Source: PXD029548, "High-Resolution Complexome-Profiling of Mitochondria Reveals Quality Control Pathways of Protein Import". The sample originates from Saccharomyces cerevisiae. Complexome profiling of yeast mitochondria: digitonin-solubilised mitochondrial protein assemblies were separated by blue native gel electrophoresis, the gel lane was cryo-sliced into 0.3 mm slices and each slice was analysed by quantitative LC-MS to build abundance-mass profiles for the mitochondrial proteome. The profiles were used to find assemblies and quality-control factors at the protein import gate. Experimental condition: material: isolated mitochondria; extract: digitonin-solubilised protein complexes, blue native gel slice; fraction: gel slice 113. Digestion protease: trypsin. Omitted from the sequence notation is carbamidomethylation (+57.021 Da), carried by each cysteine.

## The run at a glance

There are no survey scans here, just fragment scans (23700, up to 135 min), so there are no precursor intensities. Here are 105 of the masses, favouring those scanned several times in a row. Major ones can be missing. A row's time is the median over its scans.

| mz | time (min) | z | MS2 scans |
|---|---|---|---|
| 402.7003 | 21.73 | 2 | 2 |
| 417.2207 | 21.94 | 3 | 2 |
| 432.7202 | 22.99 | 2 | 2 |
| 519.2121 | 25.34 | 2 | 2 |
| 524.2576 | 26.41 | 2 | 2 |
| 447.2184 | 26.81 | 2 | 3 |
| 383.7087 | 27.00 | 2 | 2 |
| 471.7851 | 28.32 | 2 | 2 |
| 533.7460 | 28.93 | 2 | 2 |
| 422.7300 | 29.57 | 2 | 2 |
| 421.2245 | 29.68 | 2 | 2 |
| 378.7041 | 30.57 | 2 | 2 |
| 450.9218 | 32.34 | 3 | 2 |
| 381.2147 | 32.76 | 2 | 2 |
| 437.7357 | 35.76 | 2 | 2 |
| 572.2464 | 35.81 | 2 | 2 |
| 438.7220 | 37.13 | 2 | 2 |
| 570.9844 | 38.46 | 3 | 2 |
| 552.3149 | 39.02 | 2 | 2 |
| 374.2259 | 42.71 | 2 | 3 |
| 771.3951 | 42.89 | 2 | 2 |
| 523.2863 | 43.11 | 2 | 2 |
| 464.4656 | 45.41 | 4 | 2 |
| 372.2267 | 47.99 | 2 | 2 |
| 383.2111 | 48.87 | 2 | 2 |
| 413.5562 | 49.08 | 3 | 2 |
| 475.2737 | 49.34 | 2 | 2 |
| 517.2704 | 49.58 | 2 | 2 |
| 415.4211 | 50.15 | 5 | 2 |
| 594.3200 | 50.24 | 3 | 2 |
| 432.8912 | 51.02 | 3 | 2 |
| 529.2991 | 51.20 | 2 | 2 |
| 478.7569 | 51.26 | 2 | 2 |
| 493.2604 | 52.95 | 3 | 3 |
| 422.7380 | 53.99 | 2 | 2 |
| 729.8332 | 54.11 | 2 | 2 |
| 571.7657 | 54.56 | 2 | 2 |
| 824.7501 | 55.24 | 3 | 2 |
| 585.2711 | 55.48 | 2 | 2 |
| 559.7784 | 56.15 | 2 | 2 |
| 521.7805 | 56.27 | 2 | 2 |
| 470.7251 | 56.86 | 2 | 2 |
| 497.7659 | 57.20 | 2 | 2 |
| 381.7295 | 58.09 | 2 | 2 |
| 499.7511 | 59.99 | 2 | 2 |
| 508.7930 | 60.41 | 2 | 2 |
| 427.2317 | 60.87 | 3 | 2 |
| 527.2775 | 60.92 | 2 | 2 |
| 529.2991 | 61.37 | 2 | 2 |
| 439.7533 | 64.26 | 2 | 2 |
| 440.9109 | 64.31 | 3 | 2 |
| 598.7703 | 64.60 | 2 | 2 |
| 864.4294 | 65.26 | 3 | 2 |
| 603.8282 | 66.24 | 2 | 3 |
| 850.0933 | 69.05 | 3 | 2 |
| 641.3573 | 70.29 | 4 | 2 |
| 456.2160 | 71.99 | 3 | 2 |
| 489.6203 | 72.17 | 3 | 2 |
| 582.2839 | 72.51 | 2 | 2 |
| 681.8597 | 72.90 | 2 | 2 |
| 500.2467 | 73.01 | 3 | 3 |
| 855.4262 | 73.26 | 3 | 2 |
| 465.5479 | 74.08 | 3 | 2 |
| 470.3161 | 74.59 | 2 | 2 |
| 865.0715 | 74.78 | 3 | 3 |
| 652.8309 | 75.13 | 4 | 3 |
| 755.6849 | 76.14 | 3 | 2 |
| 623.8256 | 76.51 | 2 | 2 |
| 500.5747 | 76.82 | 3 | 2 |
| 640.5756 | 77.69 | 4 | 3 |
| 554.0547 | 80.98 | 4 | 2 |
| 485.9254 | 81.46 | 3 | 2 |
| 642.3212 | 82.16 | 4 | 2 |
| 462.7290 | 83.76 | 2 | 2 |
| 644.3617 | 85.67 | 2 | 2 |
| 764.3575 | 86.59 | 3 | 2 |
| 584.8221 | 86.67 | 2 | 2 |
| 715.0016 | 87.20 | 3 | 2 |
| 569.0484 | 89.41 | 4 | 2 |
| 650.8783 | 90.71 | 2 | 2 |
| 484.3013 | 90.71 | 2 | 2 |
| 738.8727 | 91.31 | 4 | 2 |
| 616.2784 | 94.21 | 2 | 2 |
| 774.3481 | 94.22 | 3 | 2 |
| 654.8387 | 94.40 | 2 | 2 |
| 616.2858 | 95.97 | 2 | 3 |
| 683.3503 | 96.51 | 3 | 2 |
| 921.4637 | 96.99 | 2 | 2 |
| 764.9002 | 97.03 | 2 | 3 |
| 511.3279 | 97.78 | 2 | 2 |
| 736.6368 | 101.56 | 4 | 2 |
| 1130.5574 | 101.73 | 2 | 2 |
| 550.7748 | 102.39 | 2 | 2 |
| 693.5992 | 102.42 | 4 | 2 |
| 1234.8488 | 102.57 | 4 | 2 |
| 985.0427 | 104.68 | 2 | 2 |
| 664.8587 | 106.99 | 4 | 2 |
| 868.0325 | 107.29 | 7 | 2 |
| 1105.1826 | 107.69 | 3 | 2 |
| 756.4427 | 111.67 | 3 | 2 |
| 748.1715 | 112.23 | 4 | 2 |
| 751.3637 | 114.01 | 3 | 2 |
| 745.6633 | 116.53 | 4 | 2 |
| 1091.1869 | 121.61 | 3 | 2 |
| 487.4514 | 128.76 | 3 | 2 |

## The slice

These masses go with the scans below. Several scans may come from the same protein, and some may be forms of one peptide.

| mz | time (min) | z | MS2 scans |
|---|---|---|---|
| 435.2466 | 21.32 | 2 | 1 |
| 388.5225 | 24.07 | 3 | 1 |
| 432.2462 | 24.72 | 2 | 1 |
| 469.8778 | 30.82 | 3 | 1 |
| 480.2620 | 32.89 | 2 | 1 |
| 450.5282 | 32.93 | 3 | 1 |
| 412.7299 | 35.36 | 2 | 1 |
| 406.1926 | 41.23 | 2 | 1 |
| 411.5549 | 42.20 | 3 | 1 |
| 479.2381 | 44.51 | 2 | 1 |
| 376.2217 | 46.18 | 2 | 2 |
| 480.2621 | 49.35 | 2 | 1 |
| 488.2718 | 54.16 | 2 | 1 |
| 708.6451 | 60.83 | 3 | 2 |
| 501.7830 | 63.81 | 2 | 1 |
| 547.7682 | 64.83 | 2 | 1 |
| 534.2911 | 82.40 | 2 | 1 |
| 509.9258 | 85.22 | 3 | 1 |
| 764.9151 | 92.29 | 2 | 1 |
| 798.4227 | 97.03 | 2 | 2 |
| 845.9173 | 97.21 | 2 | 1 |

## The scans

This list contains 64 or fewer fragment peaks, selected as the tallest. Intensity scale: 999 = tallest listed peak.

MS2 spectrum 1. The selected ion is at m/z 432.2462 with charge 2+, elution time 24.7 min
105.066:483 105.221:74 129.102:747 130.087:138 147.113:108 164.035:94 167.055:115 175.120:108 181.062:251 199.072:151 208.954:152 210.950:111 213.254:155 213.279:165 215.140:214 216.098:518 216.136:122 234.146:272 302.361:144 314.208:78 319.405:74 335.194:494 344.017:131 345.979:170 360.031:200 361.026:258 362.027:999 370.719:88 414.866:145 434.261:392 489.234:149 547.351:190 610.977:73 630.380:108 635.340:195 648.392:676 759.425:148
Explained peaks: 129.102 [y(1)-H2O] | 648.392 [y(6)] | 216.098 [b(2)] | 335.194 [y(3)] | 434.261 [y(4)] | 234.146 [y(2)] | 547.351 [y(5)] | 199.072 [b(2)-NH3] | 759.425 [y(7)-NH3] | 130.087 [y(1)-NH3] | 216.136 [y(2)-H2O] | 147.113 [y(1)] | 630.380 [y(6)-H2O] | 314.208 [int. TIV]
Likeliest peptide: SQTIVTSK
Probability: 99%
Runners-up: none
Protein: Mitochondrial genome maintenance protein MGM101 (MGM101, P32787)

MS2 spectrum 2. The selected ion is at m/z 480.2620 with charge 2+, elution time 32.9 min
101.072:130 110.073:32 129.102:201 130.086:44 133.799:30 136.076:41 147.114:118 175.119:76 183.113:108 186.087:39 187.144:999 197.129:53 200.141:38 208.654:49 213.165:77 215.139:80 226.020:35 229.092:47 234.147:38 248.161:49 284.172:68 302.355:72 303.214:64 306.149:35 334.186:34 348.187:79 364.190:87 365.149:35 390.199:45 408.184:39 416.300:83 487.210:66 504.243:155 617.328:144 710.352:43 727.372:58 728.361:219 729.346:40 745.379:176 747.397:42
Explained peaks: 187.144 [a(2)] | 728.361 [y(6)-NH3] | 129.102 [y(1)-H2O] | 745.379 [y(6)] | 504.243 [y(4)] | 617.328 [y(5)] | 101.072 [imm Q] | 147.114 [y(1)] | 364.190 [y(6)-H2O++] | 215.139 [b(2)] | 487.210 [y(4)-NH3] | 727.372 [y(6)-H2O] | 197.129 [b(2)-H2O] | 229.092 [int. NN] | 390.199 [y(3)] | 130.086 [y(1)-NH3]
Likeliest peptide: TIQINNEK
Probability: 99%
Runners-up: none
Protein: Nucleoporin NDC1 (NDC1, P32500)

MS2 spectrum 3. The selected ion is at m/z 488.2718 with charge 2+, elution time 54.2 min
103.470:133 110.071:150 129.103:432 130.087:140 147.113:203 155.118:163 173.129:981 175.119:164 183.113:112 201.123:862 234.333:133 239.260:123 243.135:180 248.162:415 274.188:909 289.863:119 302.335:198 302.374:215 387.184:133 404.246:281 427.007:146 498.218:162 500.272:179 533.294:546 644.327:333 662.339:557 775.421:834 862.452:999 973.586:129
Explained peaks: 862.452 [y(8)] | 173.129 [a(2)] | 201.123 [b(2)] | 775.421 [y(7)] | 662.339 [y(6)] | 533.294 [y(5)] | 129.103 [y(1)-H2O] | 248.162 [y(2)] | 644.327 [y(6)-H2O] | 404.246 [y(4)] | 147.113 [y(1)] | 243.135 [int. LE] | 130.087 [y(1)-NH3] | 183.113 [b(2)-H2O]
Likeliest peptide: LSLEEGVTK
Probability: 99%
Runners-up: none
Protein: Isoleucine--tRNA ligase, mitochondrial (ISM1, P48526)

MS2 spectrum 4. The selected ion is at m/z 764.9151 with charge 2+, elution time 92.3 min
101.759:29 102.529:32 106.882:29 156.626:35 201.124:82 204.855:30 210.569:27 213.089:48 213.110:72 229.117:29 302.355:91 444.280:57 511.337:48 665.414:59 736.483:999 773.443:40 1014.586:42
Explained peaks: 201.124 [a(2)] | 444.280 [y(4)] | 1014.586 [y(9)] | 773.443 [y(7)] | 229.117 [b(2)]
Likeliest peptide: DLSAQQIESISPLK
Probability: 90%
Runners-up: none
Protein: Isoleucine--tRNA ligase, mitochondrial (ISM1, P48526)

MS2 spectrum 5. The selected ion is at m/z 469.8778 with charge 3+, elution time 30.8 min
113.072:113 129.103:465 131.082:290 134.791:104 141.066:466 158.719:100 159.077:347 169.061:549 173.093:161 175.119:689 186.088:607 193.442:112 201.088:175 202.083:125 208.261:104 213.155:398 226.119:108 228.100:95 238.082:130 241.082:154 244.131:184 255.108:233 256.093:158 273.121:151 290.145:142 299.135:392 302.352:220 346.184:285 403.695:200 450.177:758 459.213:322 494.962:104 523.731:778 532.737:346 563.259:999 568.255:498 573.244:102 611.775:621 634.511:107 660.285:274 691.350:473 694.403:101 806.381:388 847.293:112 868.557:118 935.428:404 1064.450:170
Explained peaks: 563.259 [y(4)] | 523.731 [y(8)-H2O++] | 450.177 [y(3)] | 175.119 [y(1)] | 611.775 [y(10)++] | 186.088 [b(2)] | 169.061 [b(2)-NH3] | 568.255 [y(9)++] | 691.350 [y(5)] | 141.066 [int. SA-H2O] | 935.428 [y(7)] | 806.381 [y(6)] | 159.077 [int. SA] | 532.737 [y(8)++] | 459.213 [y(7)-H2O++] | 131.082 [int. SA-CO] | 346.184 [y(5)++] | 660.285 [y(11)-NH3++] | 255.108 [b(3)-H2O] | 403.695 [y(6)++] | 244.131 [int. DK] | 201.088 [int. AE] | 173.093 [int. AE-CO] | 256.093 [b(3)-NH3] | 273.121 [b(3)] | 290.145 [y(2)] | 202.083 [int. NS]
Likeliest peptide: ANSAEEDKLCDR
Probability: 99%
Runners-up: none
Protein: Isoleucine--tRNA ligase, mitochondrial (ISM1, P48526)

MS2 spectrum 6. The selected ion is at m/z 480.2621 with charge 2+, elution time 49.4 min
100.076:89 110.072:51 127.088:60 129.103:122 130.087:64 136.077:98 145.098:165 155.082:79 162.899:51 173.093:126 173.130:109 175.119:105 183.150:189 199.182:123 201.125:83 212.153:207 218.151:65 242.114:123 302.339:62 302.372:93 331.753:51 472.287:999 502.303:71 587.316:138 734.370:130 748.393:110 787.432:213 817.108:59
Explained peaks: 472.287 [y(4)] | 787.432 [y(7)] | 145.098 [a(2)] | 587.316 [y(5)] | 173.093 [b(2)] | 242.114 [b(3)-H2O] | 173.130 [int. SL-CO] | 175.119 [y(1)] | 201.125 [int. SL] | 155.082 [b(2)-H2O]
Likeliest peptide: ATSLDPSLR
Probability: 99%
Runners-up: none
Protein: Nucleoporin NDC1 (NDC1, P32500)

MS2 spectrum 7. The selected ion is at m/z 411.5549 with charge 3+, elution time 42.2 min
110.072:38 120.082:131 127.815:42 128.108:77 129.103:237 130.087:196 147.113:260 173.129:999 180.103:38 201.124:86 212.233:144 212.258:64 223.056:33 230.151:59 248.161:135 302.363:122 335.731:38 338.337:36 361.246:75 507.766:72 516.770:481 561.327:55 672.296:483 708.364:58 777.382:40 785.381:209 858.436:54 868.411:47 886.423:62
Explained peaks: 173.129 [a(2)] | 516.770 [y(9)++] | 147.113 [y(1)] | 129.103 [y(1)-H2O] | 130.087 [y(1)-NH3] | 248.161 [y(2)] | 201.124 [b(2)] | 361.246 [y(3)] | 507.766 [y(9)-H2O++] | 230.151 [y(2)-H2O]
Likeliest peptide: SIVRDEGDLTK
Probability: 90%
Runners-up: none
Protein: Isoleucine--tRNA ligase, mitochondrial (ISM1, P48526)

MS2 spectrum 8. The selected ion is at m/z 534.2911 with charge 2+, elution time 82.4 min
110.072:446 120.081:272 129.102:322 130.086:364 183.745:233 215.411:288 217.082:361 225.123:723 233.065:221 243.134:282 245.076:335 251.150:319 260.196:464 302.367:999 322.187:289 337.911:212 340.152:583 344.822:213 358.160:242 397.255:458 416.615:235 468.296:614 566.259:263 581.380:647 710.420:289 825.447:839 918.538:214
Explained peaks: none made
Likeliest peptide: no reliable match

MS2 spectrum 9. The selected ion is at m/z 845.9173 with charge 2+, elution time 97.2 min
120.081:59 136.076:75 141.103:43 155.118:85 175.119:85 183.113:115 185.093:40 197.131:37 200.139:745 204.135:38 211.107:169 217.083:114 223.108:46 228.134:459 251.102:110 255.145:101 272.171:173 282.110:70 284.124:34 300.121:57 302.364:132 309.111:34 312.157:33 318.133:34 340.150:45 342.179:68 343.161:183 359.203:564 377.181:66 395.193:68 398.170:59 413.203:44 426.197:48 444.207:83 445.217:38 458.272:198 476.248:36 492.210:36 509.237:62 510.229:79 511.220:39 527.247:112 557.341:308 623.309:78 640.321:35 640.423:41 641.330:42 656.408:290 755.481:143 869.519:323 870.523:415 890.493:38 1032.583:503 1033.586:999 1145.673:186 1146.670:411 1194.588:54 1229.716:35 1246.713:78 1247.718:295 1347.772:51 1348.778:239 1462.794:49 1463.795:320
Explained peaks: none made
Likeliest peptide: not identified
Several fragments fit a peptide of similar m/z: NLDTTLYNVVVVSPR [z=2] - 175.119 [y(1)] | 228.134 [b(2)] | 272.171 [y(2)] | 343.161 [b(3)] | 359.203 [y(3)] | 444.207 [b(4)] | 458.272 [y(4)] | 557.341 [y(5)] | 656.408 [y(6)] | 755.481 [y(7)] | 869.519 [y(8)] | 1032.583 [y(9)] | 1145.673 [y(10)] | 1246.713 [y(11)] | 1347.772 [y(12)] | 1462.794 [y(13)]

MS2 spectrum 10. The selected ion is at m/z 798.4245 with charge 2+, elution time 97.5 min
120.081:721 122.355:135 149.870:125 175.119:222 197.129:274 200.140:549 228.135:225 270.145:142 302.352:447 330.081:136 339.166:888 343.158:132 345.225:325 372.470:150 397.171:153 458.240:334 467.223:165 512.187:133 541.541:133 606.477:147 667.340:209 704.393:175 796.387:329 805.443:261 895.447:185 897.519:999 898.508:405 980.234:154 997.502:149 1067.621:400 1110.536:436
Explained peaks: 897.519 [y(9)] | 1067.621 [y(11)] | 796.387 [b(8)] | 345.225 [y(3)] | 175.119 [y(1)]
Likeliest peptide: GDENLGLPALGVDGLR
Probability: 90%
Runners-up: none
Protein: Isoleucine--tRNA ligase, mitochondrial (ISM1, P48526)

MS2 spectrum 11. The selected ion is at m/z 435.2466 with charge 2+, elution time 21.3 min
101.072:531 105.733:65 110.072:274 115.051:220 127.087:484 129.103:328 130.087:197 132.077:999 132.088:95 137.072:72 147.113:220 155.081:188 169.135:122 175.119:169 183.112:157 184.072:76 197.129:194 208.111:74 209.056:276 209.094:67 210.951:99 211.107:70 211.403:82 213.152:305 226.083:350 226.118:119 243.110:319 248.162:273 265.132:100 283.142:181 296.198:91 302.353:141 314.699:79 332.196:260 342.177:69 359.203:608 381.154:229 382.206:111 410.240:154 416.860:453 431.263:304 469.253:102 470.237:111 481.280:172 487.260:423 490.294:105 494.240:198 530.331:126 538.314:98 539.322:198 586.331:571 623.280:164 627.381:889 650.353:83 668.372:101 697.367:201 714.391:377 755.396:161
Explained peaks: 627.381 [y(6)] | 101.072 [imm Q] | 226.083 [b(2)-NH3] | 129.103 [y(1)-H2O] | 243.110 [b(2)] | 431.263 [y(4)] | 332.196 [y(3)] | 147.113 [y(1)] | 130.087 [y(1)-NH3] | 481.280 [int. PVVNA] | 410.240 [int. PVVN] | 530.331 [y(5)] | 296.198 [int. PVV]
Likeliest peptide: NQPVVNAK
Probability: 99%
Runners-up: none
Protein: Uncharacterized mitochondrial carrier YFR045W (YFR045W, P43617) (or a close relative)

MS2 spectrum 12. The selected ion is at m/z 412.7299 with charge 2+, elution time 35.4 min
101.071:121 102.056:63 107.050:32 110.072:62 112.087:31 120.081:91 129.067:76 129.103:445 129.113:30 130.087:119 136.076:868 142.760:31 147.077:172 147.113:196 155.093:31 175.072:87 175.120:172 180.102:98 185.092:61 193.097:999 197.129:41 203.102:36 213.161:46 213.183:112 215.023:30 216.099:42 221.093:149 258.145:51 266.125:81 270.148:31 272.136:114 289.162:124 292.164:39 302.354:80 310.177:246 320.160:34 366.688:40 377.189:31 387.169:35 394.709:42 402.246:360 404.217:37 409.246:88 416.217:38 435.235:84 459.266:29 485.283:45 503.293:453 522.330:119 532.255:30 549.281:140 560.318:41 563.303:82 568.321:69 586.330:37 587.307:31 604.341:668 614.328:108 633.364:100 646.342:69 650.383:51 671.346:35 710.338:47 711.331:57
Explained peaks: 136.076 [imm Y] | 129.103 [y(1)-H2O] | 310.177 [y(2)] | 147.113 [y(1)] | 147.077 [a(2)] | 101.071 [imm Q] | 130.087 [y(1)-NH3] | 522.330 [y(4)] | 633.364 [y(5)-NH3] | 409.246 [y(3)] | 175.072 [b(2)] | 650.383 [y(5)] | 292.164 [y(2)-H2O] | 416.217 [b(4)] | 404.217 [precursor-NH3++]
Likeliest peptide: SSQLVYK
Probability: 99%
Runners-up: none
Protein: Isoleucine--tRNA ligase, mitochondrial (ISM1, P48526)

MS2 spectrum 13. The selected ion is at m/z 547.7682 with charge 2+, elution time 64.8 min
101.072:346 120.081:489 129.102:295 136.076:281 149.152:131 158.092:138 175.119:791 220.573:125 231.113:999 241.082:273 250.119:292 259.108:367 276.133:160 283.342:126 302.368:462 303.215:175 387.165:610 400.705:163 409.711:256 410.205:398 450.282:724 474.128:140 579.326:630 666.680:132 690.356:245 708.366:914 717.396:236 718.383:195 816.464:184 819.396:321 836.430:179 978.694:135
Explained peaks: 231.113 [a(2)] | 708.366 [y(5)] | 175.119 [y(1)] | 450.282 [y(3)] | 579.326 [y(4)] | 387.165 [b(3)] | 120.081 [imm F] | 410.205 [y(6)-NH3++] | 259.108 [b(2)] | 101.072 [imm Q] | 819.396 [y(6)-NH3] | 409.711 [y(6)-H2O++] | 690.356 [y(5)-H2O] | 836.430 [y(6)] | 303.215 [y(2)] | 276.133 [int. FQ] | 158.092 [y(1)-NH3]
Likeliest peptide: [Gln->pyro-Glu]-QFQEEFKR
Probability: 99%
Runners-up: none
Protein: Isoleucine--tRNA ligase, mitochondrial (ISM1, P48526)

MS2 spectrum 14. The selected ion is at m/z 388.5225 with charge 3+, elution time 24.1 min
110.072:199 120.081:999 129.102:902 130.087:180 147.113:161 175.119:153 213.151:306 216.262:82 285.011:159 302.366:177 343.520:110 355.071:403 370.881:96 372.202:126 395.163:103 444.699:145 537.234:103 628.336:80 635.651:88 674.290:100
Explained peaks: 120.081 [imm F] | 129.102 [y(1)-H2O] | 110.072 [imm H] | 130.087 [y(1)-NH3] | 147.113 [y(1)] | 444.699 [b(7)++] | 537.234 [y(4)] | 395.163 [y(6)++] | 674.290 [y(5)]
Likeliest peptide: FKVDHCTEK
Probability: 99%
Runners-up: none
Protein: Mitochondrial genome maintenance protein MGM101 (MGM101, P32787)

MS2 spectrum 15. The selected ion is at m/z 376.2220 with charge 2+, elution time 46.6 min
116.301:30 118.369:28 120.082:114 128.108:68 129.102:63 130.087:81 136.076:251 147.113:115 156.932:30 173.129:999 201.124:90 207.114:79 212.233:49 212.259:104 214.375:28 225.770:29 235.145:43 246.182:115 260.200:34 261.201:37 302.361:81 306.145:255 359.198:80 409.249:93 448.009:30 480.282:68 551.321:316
Explained peaks: 173.129 [a(2)] | 551.321 [y(5)] | 306.145 [int. AAY] | 136.076 [imm Y] | 246.182 [y(2)] | 147.113 [y(1)] | 409.249 [y(3)] | 201.124 [b(2)] | 130.087 [y(1)-NH3] | 480.282 [y(4)] | 129.102 [y(1)-H2O]
Likeliest peptide: SIAAYVK
Probability: 90%
Runners-up: none
Protein: Isoleucine--tRNA ligase, mitochondrial (ISM1, P48526)

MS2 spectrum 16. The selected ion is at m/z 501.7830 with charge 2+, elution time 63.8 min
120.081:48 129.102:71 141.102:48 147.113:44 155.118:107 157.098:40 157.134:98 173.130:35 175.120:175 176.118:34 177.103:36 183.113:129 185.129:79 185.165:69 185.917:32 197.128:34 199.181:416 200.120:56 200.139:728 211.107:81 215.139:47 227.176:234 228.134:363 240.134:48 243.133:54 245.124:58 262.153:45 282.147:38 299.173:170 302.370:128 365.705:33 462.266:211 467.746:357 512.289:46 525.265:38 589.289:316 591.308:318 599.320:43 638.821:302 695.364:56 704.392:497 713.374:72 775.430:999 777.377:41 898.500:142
Explained peaks: 775.430 [y(7)] | 200.139 [a(2)] | 704.392 [y(6)] | 228.134 [b(2)] | 591.308 [y(5)] | 462.266 [y(4)] | 175.120 [y(1)] | 299.173 [b(3)] | 157.134 [int. LA-CO] | 211.107 [b(2)-NH3] | 185.129 [int. LA] | 245.124 [y(2)-NH3] | 243.133 [int. LE] | 215.139 [int. LE-CO] | 262.153 [y(2)] | 282.147 [b(3)-NH3]
Likeliest peptide: NLALESISR
Probability: 99%
Runners-up: none
Protein: Isoleucine--tRNA ligase, mitochondrial (ISM1, P48526)

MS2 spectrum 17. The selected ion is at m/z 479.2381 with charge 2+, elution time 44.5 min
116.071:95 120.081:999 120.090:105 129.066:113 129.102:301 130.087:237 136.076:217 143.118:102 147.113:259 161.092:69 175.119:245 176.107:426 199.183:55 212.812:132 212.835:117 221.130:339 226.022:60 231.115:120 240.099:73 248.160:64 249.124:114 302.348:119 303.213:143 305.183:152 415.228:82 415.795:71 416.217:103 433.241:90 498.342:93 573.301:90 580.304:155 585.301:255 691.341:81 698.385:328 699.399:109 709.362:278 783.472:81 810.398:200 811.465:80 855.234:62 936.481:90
Explained peaks: 120.081 [imm F] | 221.130 [a(2)] | 129.102 [y(1)-H2O] | 709.362 [y(6)] | 147.113 [y(1)] | 130.087 [y(1)-NH3] | 810.398 [y(7)] | 580.304 [y(5)] | 305.183 [y(3)] | 231.115 [b(2)-H2O] | 249.124 [b(2)] | 416.217 [y(4)-NH3] | 433.241 [y(4)] | 415.228 [y(4)-H2O] | 691.341 [y(6)-H2O] | 248.160 [y(2)]
Likeliest peptide: FTEFQGTK
Probability: 99%
Runners-up: none
Protein: GPI mannosyltransferase 2 subunit PGA1 (PGA1, P53896)

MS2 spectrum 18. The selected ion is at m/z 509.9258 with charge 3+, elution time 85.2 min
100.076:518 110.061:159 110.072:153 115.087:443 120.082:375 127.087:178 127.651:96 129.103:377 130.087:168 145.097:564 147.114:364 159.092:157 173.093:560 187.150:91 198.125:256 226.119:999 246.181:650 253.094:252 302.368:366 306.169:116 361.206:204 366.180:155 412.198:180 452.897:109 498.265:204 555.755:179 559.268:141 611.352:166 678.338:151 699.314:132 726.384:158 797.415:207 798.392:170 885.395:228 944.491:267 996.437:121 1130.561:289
Explained peaks: 226.119 [int. PQ] | 246.181 [y(2)] | 145.097 [a(2)] | 173.093 [b(2)] | 129.103 [y(1)-H2O] | 120.082 [imm F] | 147.114 [y(1)] | 1130.561 [y(9)] | 944.491 [y(8)] | 198.125 [int. PQ-CO] | 253.094 [int. HD] | 797.415 [y(7)] | 361.206 [y(3)] | 498.265 [y(4)] | 412.198 [int. PQW] | 130.087 [y(1)-NH3] | 611.352 [y(5)] | 726.384 [y(6)] | 159.092 [imm W] | 110.072 [imm H] | 678.338 [y(11)++] | 559.268 [int. PQWF]
Likeliest peptide: ATPQWFADLHDVK
Probability: 99%
Runners-up: none
Protein: Isoleucine--tRNA ligase, mitochondrial (ISM1, P48526)

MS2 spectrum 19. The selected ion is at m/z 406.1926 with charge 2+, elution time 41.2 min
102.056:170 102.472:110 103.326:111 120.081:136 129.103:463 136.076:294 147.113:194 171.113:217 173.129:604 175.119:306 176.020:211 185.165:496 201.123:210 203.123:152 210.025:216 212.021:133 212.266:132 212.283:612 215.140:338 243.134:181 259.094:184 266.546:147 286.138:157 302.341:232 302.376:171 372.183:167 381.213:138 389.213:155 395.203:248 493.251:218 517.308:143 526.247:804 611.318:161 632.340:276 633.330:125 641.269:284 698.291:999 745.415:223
Explained peaks: 698.291 [y(6)] | 526.247 [y(4)] | 175.119 [y(1)] | 136.076 [imm Y] | 641.269 [y(5)] | 395.203 [y(3)] | 171.113 [b(2)] | 286.138 [b(3)]
Likeliest peptide: LGDMYGR
Probability: 99%
Runners-up: none
Protein: High-affinity hexose transporter HXT6 (HXT6, P39003) (or a close relative)
Likely also present: VLEEIDKANGK [z=3] - 147.113 [y(1)] | 389.213 [y(4)] | 517.308 [y(5)] | 632.340 [y(6)] | 745.415 [y(7)]

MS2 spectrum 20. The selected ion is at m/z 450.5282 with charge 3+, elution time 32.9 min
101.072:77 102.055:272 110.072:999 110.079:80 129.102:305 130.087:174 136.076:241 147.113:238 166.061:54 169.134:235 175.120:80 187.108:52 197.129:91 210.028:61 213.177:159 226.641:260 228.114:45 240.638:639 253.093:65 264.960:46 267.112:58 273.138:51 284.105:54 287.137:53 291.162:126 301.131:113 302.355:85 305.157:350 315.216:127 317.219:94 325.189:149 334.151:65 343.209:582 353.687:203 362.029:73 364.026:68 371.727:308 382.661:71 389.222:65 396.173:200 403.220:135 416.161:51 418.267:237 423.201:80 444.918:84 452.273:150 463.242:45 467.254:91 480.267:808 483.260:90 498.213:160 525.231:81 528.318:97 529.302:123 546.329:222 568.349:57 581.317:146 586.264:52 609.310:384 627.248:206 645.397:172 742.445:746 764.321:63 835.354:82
Explained peaks: 110.072 [imm H] | 102.055 [imm E] | 136.076 [imm Y] | 627.248 [y(4)] | 396.173 [y(9)+++] | 498.213 [y(3)] | 301.131 [b(2)] | 835.354 [y(6)] | 525.231 [y(8)++] | 175.120 [y(1)] | 382.661 [y(5)++] | 764.321 [y(5)] | 586.264 [b(5)] | 273.138 [a(2)] | 416.161 [b(3)]
Likeliest peptide: YHDVAHEYCR
Probability: 99%
Runners-up: none
Protein: Isoleucine--tRNA ligase, mitochondrial (ISM1, P48526)
Likely also present: RSVHEPVQTGLK [z=3] - 147.113 [y(1)] | 317.219 [y(3)] | 343.209 [b(3)] | 418.267 [y(4)] | 480.267 [b(4)] | 546.329 [y(5)] | 609.310 [b(5)] | 645.397 [y(6)] | 742.445 [y(7)]

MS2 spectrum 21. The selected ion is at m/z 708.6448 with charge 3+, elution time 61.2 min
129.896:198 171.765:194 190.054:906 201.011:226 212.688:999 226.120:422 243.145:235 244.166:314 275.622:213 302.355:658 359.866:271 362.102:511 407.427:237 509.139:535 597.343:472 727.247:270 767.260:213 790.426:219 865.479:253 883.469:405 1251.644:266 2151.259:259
Explained peaks: none made
Likeliest peptide: no peptide assigned

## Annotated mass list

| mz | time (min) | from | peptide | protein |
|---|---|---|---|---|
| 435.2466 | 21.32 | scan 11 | NQPVVNAK | YFR045W (or a close relative) |
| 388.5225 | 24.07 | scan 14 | FKVDHCTEK | MGM101 |
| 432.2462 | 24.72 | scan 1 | SQTIVTSK | MGM101 |
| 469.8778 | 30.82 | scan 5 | ANSAEEDKLCDR | ISM1 |
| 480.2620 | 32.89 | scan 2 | TIQINNEK | NDC1 |
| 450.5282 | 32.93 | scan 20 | YHDVAHEYCR | ISM1 |
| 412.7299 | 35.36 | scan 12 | SSQLVYK | ISM1 |
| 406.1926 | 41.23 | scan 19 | LGDMYGR | HXT6 (or a close relative) |
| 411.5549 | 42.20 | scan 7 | SIVRDEGDLTK | ISM1 |
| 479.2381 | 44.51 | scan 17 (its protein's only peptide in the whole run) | FTEFQGTK | PGA1 (rests on one peptide) |
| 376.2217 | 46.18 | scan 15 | SIAAYVK | ISM1 |
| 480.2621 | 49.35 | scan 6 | ATSLDPSLR | NDC1 |
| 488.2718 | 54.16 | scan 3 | LSLEEGVTK | ISM1 |
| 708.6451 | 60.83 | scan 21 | unknown | - |
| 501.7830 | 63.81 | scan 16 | NLALESISR | ISM1 |
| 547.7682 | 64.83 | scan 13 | [Gln->pyro-Glu]-QFQEEFKR | ISM1 |
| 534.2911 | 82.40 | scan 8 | unknown | - |
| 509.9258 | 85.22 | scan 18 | ATPQWFADLHDVK | ISM1 |
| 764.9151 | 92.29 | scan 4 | DLSAQQIESISPLK | ISM1 |
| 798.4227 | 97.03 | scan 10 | GDENLGLPALGVDGLR | ISM1 |
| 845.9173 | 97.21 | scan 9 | unknown | - |

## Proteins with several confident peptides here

- Scans 1 and 14: 2 peptides of Mitochondrial genome maintenance protein MGM101 (MGM101, P32787). These scans cover residues 164-171 and 235-243 of its 269 residues.
- Scans 2 and 6: 2 peptides of Nucleoporin NDC1 (NDC1, P32500). These scans cover residues 298-306 and 332-339 of its 655 residues.
- Scans 3, 4, 5, 7, 10, 12, 13, 15, 16, 18 and 20: 11 peptides of Isoleucine--tRNA ligase, mitochondrial (ISM1, P48526). These scans cover residues 53-59, 145-158, 245-251, 413-423, 470-491, 575-584, 685-700, 894-910 and 981-992 of its 1002 residues.